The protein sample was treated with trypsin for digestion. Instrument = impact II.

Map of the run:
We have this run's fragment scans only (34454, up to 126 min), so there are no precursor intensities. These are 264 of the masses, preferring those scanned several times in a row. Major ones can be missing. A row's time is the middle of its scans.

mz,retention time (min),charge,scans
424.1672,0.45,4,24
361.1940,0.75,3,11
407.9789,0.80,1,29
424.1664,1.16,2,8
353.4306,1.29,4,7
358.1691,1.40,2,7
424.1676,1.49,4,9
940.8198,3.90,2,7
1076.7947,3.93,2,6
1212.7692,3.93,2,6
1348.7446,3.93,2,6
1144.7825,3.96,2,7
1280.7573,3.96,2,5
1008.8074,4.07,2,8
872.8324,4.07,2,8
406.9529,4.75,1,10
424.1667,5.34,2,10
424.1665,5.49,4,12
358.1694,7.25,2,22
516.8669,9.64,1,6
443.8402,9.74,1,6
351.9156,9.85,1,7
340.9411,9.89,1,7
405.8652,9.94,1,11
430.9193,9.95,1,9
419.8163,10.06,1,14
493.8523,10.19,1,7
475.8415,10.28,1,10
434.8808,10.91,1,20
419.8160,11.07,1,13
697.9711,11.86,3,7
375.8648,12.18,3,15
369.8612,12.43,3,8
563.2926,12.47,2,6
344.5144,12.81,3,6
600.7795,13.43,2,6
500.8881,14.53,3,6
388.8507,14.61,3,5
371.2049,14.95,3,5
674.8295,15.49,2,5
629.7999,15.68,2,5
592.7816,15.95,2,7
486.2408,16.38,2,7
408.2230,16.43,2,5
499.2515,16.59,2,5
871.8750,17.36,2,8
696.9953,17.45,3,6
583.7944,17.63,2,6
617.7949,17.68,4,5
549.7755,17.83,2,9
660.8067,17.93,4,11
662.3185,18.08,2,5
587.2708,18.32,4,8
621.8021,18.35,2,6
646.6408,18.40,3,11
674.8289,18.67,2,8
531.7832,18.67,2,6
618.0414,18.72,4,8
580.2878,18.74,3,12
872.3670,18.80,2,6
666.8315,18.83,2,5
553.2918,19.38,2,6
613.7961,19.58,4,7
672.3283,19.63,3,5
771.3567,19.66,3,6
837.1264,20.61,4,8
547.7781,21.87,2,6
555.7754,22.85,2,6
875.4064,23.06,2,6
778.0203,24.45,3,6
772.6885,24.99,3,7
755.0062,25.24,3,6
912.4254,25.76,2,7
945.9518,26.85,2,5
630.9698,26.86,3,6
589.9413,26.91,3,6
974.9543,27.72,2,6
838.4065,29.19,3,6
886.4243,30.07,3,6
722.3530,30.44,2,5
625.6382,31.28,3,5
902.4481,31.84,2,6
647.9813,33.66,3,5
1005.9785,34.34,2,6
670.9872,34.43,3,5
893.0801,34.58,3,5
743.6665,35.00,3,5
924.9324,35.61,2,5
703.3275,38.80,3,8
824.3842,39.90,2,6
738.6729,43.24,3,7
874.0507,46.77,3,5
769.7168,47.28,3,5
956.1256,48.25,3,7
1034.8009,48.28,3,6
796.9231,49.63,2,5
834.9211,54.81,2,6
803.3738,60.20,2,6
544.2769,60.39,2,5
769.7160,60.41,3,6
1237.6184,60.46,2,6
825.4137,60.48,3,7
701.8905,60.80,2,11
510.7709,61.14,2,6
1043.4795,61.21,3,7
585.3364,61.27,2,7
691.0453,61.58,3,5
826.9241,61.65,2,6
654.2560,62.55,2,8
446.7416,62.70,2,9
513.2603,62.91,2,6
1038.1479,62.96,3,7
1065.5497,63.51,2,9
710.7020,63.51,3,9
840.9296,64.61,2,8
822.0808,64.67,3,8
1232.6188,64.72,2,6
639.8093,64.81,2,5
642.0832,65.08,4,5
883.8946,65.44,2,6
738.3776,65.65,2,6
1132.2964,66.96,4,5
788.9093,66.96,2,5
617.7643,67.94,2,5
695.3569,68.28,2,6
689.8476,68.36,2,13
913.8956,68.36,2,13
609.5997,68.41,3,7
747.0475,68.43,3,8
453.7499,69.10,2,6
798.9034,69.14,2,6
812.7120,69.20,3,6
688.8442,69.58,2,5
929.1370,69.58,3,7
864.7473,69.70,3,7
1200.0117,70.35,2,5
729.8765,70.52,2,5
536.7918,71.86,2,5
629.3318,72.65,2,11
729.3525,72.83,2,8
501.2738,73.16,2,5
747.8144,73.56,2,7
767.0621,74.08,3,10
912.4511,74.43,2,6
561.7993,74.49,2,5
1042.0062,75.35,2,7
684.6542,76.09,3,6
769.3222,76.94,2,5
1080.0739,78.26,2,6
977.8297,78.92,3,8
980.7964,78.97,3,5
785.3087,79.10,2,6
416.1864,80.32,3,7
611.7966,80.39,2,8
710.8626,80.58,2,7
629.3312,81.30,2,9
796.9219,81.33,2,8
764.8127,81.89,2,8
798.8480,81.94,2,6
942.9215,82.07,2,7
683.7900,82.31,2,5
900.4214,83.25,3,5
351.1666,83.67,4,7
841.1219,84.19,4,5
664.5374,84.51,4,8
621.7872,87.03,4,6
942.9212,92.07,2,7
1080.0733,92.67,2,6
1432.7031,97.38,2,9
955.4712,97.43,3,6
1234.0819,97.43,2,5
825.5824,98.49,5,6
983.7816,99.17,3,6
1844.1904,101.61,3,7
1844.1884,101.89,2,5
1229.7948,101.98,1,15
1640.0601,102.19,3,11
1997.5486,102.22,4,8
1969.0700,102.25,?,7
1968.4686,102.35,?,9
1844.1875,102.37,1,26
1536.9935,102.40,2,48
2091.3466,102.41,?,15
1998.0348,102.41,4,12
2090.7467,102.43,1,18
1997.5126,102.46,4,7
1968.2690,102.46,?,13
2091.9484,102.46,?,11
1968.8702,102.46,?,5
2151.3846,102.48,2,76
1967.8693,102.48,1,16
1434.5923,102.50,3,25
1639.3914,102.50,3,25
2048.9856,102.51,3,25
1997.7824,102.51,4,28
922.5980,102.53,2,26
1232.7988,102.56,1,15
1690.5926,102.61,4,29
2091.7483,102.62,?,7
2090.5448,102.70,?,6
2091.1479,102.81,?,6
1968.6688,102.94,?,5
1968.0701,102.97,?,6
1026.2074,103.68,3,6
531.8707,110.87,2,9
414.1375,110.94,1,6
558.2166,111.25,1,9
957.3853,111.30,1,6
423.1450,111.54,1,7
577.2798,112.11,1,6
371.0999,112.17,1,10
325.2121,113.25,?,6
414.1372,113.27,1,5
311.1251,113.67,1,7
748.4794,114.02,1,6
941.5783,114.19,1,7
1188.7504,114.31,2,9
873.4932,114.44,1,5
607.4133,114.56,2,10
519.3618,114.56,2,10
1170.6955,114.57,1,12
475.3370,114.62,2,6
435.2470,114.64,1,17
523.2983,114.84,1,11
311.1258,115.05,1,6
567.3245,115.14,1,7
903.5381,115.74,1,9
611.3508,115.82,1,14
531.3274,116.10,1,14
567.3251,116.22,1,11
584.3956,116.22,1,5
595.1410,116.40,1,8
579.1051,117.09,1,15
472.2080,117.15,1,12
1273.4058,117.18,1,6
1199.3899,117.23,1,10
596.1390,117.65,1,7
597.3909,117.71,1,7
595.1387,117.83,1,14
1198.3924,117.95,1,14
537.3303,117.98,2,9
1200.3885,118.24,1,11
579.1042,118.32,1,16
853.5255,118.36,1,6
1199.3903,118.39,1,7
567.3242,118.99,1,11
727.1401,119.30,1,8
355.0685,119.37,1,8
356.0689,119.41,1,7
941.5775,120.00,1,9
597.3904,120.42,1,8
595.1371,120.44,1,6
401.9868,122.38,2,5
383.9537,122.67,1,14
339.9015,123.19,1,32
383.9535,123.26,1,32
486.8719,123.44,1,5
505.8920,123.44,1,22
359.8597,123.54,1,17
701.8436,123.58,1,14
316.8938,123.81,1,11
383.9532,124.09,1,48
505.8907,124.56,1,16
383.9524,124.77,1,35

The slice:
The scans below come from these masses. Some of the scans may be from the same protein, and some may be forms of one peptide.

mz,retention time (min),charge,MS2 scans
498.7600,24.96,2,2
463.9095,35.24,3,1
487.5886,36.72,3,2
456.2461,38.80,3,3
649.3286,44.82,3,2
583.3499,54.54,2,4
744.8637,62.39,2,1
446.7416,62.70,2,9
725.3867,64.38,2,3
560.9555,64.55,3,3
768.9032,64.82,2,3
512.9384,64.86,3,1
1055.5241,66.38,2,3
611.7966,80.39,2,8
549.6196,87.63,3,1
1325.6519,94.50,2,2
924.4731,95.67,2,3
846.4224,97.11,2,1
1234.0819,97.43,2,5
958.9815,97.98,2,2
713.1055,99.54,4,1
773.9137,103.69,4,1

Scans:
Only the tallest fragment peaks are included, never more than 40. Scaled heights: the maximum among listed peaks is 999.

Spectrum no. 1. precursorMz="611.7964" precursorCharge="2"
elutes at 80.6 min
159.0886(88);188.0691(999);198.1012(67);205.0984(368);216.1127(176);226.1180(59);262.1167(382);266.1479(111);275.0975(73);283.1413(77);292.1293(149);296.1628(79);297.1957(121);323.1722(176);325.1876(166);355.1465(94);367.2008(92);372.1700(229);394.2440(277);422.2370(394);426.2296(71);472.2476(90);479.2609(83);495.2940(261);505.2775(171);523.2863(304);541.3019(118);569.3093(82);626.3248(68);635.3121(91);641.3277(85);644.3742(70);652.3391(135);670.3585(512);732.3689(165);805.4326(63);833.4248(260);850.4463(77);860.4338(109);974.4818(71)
Rank 1: TPPAGVFYQGW - high, 99%
Peak labels:
m/z 205.0984: y1
m/z 226.1180: int PAG
m/z 262.1167: y2
m/z 296.1628: b3
m/z 323.1722: int PPAG
m/z 325.1876: int PAGV
m/z 367.2008: b4
m/z 372.1700: y3-H2O
m/z 495.2940: a6
m/z 505.2775: b6-H2O
m/z 523.2863: b6
m/z 569.3093: int PPAGVF
m/z 670.3585: b7
m/z 805.4326: a8
m/z 833.4248: b8

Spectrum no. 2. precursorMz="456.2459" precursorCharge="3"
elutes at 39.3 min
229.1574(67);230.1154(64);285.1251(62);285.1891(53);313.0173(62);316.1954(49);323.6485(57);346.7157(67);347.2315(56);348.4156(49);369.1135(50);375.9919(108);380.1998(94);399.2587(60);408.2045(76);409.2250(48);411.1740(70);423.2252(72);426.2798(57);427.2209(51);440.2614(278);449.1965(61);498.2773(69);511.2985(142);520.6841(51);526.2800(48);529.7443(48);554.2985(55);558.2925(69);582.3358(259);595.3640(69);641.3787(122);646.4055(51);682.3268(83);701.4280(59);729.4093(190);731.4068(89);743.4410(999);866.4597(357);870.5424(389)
Rank 1: TSAAGIHFAAPPAR - fairly high, 90%
Peak labels:
m/z 230.1154: int SAA
m/z 440.2614: y4
m/z 511.2985: y5
m/z 554.2985: y11 2+
m/z 582.3358: y6
m/z 729.4093: y7
m/z 866.4597: y8

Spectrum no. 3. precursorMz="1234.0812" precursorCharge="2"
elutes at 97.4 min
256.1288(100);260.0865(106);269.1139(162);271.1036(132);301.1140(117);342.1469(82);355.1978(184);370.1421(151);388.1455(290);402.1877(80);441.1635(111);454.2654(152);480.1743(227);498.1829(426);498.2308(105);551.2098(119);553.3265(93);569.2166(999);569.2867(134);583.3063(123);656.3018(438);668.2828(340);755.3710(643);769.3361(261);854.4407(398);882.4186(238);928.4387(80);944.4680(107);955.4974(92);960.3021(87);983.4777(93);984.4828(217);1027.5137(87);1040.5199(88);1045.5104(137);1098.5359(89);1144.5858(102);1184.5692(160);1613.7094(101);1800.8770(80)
Rank 1: VDWPSAVVEGGSSGSGLLTVAGDGSY - high, 99%
Peak labels:
m/z 256.1288: int PSA
m/z 260.0865: int DGS
m/z 269.1139: y2
m/z 301.1140: int AGDG
m/z 355.1978: int PSAV
m/z 441.1635: y4
m/z 454.2654: int PSAVV
m/z 480.1743: y5-H2O
m/z 498.1829: y5
m/z 498.2308: b4
m/z 551.2098: y6-H2O
m/z 569.2166: y6
m/z 583.3063: int PSAVVE
m/z 656.3018: b6
m/z 668.2828: y7
m/z 755.3710: b7
m/z 769.3361: y8
m/z 854.4407: b8
m/z 882.4186: y9
m/z 983.4777: b9
m/z 1040.5199: b10
m/z 1184.5692: b12
m/z 1613.7094: y18

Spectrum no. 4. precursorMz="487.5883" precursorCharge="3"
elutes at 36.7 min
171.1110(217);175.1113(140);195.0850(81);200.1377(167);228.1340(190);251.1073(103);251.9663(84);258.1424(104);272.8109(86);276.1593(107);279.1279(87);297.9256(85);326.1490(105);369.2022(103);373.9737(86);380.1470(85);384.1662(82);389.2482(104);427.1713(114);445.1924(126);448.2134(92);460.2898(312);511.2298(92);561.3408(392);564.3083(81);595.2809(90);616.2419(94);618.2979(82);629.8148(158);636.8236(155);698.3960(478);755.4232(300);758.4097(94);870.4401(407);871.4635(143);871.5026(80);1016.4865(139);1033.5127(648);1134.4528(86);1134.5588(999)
Rank 1: AVGVTYDGHTALTR - high, 99%
Peak labels:
m/z 171.1110: b2
m/z 200.1377: a3
m/z 228.1340: b3
m/z 369.2022: y7-H2O 2+
m/z 380.1470: int TYD
m/z 389.2482: y3
m/z 460.2898: y4
m/z 561.3408: y5
m/z 636.8236: y12-H2O 2+
m/z 698.3960: y6
m/z 755.4232: y7
m/z 870.4401: y8
m/z 1016.4865: y9-NH3
m/z 1033.5127: y9
m/z 1134.5588: y10

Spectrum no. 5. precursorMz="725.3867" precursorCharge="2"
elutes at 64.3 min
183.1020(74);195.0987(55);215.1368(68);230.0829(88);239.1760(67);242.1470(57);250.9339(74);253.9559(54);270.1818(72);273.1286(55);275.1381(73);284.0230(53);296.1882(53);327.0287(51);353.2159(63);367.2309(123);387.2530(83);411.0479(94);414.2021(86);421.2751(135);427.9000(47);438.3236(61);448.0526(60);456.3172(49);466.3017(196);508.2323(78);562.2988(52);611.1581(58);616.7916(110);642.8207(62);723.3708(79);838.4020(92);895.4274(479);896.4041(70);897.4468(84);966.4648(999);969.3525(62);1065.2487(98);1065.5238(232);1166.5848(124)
Rank 1: GLLTVAGDGSYQLR - fairly high, 90%
Peak labels:
m/z 215.1368: int LT
m/z 367.2309: b4-H2O
m/z 466.3017: b5-H2O
m/z 562.2988: y4-NH3
m/z 723.3708: y6
m/z 838.4020: y7
m/z 895.4274: y8
m/z 966.4648: y9
m/z 1065.5238: y10
m/z 1166.5848: y11

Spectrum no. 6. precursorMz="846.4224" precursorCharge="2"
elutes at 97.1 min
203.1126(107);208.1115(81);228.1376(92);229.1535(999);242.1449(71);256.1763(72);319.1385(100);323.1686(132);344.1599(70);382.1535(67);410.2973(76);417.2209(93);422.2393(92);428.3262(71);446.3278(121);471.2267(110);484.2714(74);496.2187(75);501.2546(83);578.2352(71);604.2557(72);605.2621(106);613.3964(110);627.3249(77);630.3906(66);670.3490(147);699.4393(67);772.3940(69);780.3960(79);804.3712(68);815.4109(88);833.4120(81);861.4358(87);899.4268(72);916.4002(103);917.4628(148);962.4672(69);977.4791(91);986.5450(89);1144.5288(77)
Rank 1: TPPAGVFYQGWSATPI - low, 60%
Peak labels:
m/z 229.1535: y2
m/z 323.1686: int PPAG
m/z 422.2393: int PPAGV
m/z 496.2187: int FYQG
m/z 670.3490: b7
m/z 815.4109: b8-H2O
m/z 833.4120: b8

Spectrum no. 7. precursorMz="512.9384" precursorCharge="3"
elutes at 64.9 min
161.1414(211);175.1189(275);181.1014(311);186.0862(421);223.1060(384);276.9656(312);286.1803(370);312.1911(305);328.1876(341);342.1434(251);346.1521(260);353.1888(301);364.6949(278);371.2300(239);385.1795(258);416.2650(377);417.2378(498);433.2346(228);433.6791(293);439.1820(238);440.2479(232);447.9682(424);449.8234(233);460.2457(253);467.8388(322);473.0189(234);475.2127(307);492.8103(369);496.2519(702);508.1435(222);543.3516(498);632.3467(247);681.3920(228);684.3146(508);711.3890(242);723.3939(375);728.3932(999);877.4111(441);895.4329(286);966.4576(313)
Rank 1: SGLLTVAGDGSYQLR - fairly high, 85%
Peak labels:
m/z 175.1189: y1
m/z 353.1888: y6-H2O 2+
m/z 371.2300: b4
m/z 416.2650: y3
m/z 681.3920: b8-H2O
m/z 877.4111: y8-H2O
m/z 895.4329: y8
m/z 966.4576: y9

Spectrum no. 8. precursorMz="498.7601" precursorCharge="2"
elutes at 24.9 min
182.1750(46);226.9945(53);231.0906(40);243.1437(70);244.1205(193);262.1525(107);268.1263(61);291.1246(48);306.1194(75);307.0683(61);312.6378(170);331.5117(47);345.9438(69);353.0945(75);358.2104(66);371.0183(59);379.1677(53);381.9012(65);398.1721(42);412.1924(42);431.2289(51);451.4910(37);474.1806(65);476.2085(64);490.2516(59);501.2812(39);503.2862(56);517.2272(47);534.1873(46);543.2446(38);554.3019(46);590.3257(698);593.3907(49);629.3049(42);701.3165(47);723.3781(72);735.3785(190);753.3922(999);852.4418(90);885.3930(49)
Rank 1: SGVYSQISR - high, 99%
Peak labels:
m/z 243.1437: y4-H2O 2+
m/z 262.1525: y2
m/z 358.2104: y3-NH3
m/z 476.2085: b5-H2O
m/z 490.2516: prec-NH3 2+
m/z 503.2862: y4
m/z 590.3257: y5
m/z 735.3785: b7
m/z 753.3922: y6
m/z 852.4418: y7

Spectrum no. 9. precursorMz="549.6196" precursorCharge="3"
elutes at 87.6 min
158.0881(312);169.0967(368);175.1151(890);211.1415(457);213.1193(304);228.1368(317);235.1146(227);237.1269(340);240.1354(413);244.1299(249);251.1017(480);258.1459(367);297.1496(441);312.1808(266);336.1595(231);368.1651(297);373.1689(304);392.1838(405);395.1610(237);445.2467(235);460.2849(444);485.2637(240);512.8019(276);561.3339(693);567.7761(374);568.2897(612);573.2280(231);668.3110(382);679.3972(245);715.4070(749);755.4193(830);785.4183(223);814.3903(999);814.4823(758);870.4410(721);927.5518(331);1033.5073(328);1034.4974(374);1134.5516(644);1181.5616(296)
Compared with scan 4, this peptide measures about 186.09 Da heavier. Shared peaks include that scan's y4, y5, y7, y8, y9 and y10.
Rank 1: VSAVGVTYDGHTALTR - fairly high, 90%
Peak labels:
m/z 169.0967: b2-H2O
m/z 240.1354: b3-H2O
m/z 258.1459: b3
m/z 460.2849: y4
m/z 561.3339: y5
m/z 567.7761: y10 2+
m/z 755.4193: y7
m/z 870.4410: y8
m/z 1033.5073: y9
m/z 1134.5516: y10

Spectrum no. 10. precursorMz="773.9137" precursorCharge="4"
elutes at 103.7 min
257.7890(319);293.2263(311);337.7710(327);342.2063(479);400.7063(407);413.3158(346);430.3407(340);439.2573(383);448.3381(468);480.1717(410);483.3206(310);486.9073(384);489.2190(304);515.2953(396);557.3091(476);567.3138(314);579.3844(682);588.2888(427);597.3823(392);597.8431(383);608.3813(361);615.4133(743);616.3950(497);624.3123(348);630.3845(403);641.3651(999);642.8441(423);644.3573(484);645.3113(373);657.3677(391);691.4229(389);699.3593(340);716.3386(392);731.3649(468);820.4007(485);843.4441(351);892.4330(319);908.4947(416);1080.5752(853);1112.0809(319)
Rank 1: PYWSPVIEGDTLTVELVLPANLQPGDLR - low, 60%
Peak labels:
m/z 557.3091: y5
m/z 843.4441: b7
m/z 1080.5752: y10

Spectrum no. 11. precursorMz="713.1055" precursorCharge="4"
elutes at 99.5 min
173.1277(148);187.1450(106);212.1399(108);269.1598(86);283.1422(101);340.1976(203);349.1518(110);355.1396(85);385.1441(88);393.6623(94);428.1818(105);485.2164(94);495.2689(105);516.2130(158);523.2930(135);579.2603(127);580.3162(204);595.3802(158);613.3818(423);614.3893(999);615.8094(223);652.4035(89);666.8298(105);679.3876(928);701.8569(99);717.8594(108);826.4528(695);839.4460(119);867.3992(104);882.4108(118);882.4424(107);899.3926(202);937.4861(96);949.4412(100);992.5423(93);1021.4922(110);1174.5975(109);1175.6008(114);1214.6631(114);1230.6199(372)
Rank 1: RTPPAGVFYQGWSATPIANGSLGHDIH - fairly high, 90%
Peak labels:
m/z 269.1598: y2
m/z 340.1976: b7 2+
m/z 349.1518: int YQG
m/z 495.2689: b9 2+
m/z 523.2930: b5
m/z 580.3162: b6
m/z 615.8094: y12 2+
m/z 679.3876: b7
m/z 701.8569: y14 2+
m/z 826.4528: b8
m/z 949.4412: y9
m/z 1174.5975: b11
m/z 1175.6008: b11 13C
m/z 1230.6199: y12

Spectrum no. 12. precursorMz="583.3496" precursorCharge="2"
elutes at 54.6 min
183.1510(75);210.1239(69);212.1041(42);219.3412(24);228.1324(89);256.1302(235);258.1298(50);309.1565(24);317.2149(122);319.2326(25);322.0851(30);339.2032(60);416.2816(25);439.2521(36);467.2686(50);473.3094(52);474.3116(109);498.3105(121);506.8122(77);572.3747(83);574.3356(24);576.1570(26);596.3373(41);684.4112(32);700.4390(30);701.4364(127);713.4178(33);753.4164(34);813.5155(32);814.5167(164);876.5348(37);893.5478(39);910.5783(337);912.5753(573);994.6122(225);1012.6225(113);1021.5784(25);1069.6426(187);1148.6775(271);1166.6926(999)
Rank 1: PGTPLQVGVGLK - high, 99%
Peak labels:
m/z 228.1324: a3
m/z 256.1302: b3
m/z 317.2149: y3
m/z 339.2032: int PLQ
m/z 416.2816: y4
m/z 473.3094: y5
m/z 572.3747: y6
m/z 574.3356: prec-H2O 2+
m/z 700.4390: y7
m/z 813.5155: y8
m/z 893.5478: y9-NH3
m/z 910.5783: y9
m/z 994.6122: y10-NH3

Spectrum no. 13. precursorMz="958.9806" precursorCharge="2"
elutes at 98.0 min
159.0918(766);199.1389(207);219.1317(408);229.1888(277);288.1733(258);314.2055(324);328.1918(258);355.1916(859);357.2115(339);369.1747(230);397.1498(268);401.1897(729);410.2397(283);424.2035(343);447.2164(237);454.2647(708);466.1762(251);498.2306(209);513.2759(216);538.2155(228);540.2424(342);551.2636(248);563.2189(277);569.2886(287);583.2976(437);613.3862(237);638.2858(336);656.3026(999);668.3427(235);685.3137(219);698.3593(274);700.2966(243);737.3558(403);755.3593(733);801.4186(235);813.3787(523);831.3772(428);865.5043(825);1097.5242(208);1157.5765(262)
Compared with scan 3, the neutral mass is about 550.20 Da lighter. The peaks in common include scan 3's b4, b6 and b7. Shifted by that mass: scan 3's y8 to 219.1317 (y2 here).
Rank 1: VDWPSAVVEGGSSGSGLLTV - fairly high, 90%
Peak labels:
m/z 159.0918: imm W
m/z 219.1317: y2
m/z 314.2055: y3-H2O
m/z 357.2115: int SAVV
m/z 401.1897: b3
m/z 454.2647: int PSAVV
m/z 498.2306: b4
m/z 638.2858: b6-H2O
m/z 656.3026: b6
m/z 737.3558: b7-H2O
m/z 755.3593: b7
m/z 1097.5242: b11

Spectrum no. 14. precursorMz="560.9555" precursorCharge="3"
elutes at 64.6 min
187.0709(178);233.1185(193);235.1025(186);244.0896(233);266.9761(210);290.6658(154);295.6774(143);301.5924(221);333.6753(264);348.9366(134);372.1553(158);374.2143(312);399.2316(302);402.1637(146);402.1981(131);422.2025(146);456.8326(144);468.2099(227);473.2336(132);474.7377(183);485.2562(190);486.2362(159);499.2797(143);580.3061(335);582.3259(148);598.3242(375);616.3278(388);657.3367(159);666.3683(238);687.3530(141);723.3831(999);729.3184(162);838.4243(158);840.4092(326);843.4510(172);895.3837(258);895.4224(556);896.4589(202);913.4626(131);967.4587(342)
Rank 1: SGSGLLTVAGDGSYQLR - fairly high, 85%
Peak labels:
m/z 399.2316: y3-NH3
m/z 402.1981: b5
m/z 474.7377: y9-H2O 2+
m/z 598.3242: b7-H2O
m/z 616.3278: b7
m/z 666.3683: y5
m/z 723.3831: y6
m/z 843.4510: b10
m/z 895.4224: y8

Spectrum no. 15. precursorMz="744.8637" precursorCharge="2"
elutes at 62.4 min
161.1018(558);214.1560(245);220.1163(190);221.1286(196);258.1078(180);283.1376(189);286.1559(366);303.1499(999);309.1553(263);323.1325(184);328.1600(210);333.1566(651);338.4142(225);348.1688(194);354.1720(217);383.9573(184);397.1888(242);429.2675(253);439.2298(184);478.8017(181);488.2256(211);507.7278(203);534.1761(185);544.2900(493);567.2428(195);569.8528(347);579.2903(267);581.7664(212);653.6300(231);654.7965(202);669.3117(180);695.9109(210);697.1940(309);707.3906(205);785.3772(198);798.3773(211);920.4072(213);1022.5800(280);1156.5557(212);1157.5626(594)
Rank 1: FANPNAATSAAGIHF - very low, 35%
Peak labels:
m/z 283.1376: int ANP
m/z 303.1499: y2
m/z 333.1566: b3
m/z 544.2900: y5
m/z 669.3117: b7-NH3
m/z 1156.5557: y12

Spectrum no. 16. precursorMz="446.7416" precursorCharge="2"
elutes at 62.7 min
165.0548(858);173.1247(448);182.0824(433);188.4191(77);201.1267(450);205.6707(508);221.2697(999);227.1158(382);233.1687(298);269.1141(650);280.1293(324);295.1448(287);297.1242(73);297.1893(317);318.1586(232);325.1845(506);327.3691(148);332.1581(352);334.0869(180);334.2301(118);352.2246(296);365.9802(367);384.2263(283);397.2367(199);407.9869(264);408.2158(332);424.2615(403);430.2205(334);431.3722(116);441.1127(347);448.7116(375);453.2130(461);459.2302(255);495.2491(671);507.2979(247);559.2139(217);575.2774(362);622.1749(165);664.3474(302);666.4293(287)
Rank 1: LSVPQVSY - high, 98%
Peak labels:
m/z 182.0824: y1
m/z 201.1267: b2
m/z 269.1141: y2
m/z 397.2367: b4
m/z 507.2979: b5-H2O
m/z 575.2774: y5-H2O

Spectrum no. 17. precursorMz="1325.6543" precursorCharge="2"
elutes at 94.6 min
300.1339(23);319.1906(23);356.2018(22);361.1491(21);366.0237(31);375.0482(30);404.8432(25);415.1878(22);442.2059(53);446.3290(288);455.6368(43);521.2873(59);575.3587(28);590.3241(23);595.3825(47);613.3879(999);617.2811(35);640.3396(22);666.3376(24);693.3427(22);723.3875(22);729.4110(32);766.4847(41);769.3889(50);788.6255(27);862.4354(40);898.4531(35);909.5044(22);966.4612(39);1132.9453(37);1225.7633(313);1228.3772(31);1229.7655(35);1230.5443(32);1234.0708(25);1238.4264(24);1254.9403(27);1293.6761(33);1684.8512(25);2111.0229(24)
Rank 1: WPSAVVEGGSSGSGLLTVAGDGSYQLR - low, 60%
Peak labels:
m/z 442.2059: b4
m/z 640.3396: b6
m/z 723.3875: y6
m/z 769.3889: b7
m/z 966.4612: y9
m/z 1684.8512: b18

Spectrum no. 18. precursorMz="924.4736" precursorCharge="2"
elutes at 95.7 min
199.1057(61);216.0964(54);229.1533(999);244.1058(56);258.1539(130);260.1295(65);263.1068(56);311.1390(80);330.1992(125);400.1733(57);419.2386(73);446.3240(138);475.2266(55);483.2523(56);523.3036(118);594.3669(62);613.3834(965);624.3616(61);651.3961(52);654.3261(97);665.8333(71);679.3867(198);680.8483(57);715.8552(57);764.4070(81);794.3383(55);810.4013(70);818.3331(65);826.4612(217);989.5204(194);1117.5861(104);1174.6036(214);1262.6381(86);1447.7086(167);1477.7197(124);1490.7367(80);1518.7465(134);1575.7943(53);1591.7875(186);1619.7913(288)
Relative to scan 11, this peptide measures about 1001.46 Da lighter. Shared peaks include scan 11's b5, b7, b8 and b11. Shifted by that mass: scan 11's y12 to 229.1533 (y2 here).
Rank 1: RTPPAGVFYQGWSATPI - high, 99%
Peak labels:
m/z 199.1057: int TP
m/z 229.1533: y2
m/z 244.1058: int GW
m/z 258.1539: b2
m/z 311.1390: int FY
m/z 330.1992: y3
m/z 523.3036: b5
m/z 651.3961: a7
m/z 679.3867: b7
m/z 680.8483: b12 2+
m/z 715.8552: b13-NH3 2+
m/z 810.4013: b15 2+
m/z 826.4612: b8
m/z 989.5204: b9
m/z 1117.5861: b10
m/z 1174.6036: b11
m/z 1447.7086: b13
m/z 1518.7465: b14
m/z 1619.7913: b15

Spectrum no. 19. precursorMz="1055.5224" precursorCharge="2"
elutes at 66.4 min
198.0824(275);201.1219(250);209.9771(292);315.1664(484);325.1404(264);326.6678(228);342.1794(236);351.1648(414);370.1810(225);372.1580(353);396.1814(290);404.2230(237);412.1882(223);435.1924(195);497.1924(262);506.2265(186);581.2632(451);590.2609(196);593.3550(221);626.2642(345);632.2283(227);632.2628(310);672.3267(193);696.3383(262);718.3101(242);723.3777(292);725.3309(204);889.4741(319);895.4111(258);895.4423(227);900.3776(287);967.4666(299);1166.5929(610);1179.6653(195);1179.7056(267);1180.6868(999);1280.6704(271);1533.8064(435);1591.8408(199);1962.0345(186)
Against scan 5, the neutral mass is about 660.27 Da heavier. The peaks in common include that scan's y6, y8 and y11.
Rank 1: VEGGSSGSGLLTVAGDGSYQLR - low, 60%
Peak labels:
m/z 201.1219: a2
m/z 412.1882: b5-H2O
m/z 718.3101: b9
m/z 723.3777: y6
m/z 895.4423: y8
m/z 1166.5929: y11

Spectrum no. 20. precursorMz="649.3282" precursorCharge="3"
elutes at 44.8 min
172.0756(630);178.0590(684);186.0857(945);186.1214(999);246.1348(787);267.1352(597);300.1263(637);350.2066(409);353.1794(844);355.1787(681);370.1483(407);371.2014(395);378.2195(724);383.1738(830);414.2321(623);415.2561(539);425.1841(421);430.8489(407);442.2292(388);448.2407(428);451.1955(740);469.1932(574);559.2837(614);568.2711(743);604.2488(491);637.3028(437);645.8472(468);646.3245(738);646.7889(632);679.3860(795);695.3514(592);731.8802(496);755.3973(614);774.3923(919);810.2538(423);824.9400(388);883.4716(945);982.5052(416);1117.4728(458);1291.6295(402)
Rank 1: no confident match

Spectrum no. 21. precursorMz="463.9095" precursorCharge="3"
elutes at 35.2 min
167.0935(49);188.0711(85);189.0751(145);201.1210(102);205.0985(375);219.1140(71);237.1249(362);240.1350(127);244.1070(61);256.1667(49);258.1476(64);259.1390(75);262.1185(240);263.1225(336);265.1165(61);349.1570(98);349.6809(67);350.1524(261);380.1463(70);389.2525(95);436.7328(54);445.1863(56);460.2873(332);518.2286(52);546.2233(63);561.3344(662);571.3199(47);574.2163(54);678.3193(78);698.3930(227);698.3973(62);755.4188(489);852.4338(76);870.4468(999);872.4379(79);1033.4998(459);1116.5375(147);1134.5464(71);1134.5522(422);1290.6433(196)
Against scan 4, this peptide measures about 71.04 Da lighter. The peaks in common include scan 4's y3, y4, y5, y6, y7, y8, y9 and y10.
Rank 1: VGVTYDGHTALTR - high, 99%
Peak labels:
m/z 237.1249: int TY-CO
m/z 256.1667: b3
m/z 259.1390: y2-NH3
m/z 265.1165: int TY
m/z 380.1463: int TYD
m/z 389.2525: y3
m/z 460.2873: y4
m/z 561.3344: y5
m/z 698.3930: y6
m/z 755.4188: y7
m/z 852.4338: y8-H2O
m/z 870.4468: y8
m/z 1033.4998: y9
m/z 1116.5375: y10-H2O
m/z 1134.5522: y10
m/z 1290.6433: y12

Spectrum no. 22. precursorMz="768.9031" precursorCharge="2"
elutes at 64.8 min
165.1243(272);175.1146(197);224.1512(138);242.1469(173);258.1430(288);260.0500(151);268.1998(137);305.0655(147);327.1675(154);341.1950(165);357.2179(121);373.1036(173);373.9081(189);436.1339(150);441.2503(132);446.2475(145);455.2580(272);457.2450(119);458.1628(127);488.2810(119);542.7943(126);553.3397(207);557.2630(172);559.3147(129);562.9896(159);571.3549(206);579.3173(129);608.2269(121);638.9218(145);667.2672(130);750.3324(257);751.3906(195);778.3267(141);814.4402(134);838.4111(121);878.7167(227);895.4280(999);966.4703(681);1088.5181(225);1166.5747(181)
Relative to scan 5, the neutral mass is about 87.03 Da heavier. Shared peaks include that scan's y7, y8, y9 and y11.
Rank 1: SGLLTVAGDGSYQLR - high, 99%
Peak labels:
m/z 258.1430: b3
m/z 553.3397: b6-H2O
m/z 571.3549: b6
m/z 579.3173: y4
m/z 814.4402: b9
m/z 838.4111: y7
m/z 895.4280: y8
m/z 966.4703: y9
m/z 1166.5747: y11

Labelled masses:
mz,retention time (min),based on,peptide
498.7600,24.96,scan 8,SGVYSQISR
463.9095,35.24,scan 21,VGVTYDGHTALTR
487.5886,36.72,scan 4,AVGVTYDGHTALTR
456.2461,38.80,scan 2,TSAAGIHFAAPPAR
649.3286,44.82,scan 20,unknown
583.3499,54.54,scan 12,PGTPLQVGVGLK
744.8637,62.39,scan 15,FANPNAATSAAGIHF (only a guess)
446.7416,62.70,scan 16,LSVPQVSY
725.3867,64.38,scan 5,GLLTVAGDGSYQLR
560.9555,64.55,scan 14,SGSGLLTVAGDGSYQLR
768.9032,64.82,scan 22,SGLLTVAGDGSYQLR
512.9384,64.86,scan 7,SGLLTVAGDGSYQLR
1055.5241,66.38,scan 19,VEGGSSGSGLLTVAGDGSYQLR (uncertain)
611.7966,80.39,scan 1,TPPAGVFYQGW
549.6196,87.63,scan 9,VSAVGVTYDGHTALTR
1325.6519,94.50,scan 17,WPSAVVEGGSSGSGLLTVAGDGSYQLR (uncertain)
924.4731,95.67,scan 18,RTPPAGVFYQGWSATPI
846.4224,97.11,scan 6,TPPAGVFYQGWSATPI (uncertain)
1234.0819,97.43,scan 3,VDWPSAVVEGGSSGSGLLTVAGDGSY
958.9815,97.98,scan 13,VDWPSAVVEGGSSGSGLLTV
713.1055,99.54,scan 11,RTPPAGVFYQGWSATPIANGSLGHDIH
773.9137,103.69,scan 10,PYWSPVIEGDTLTVELVLPANLQPGDLR (uncertain)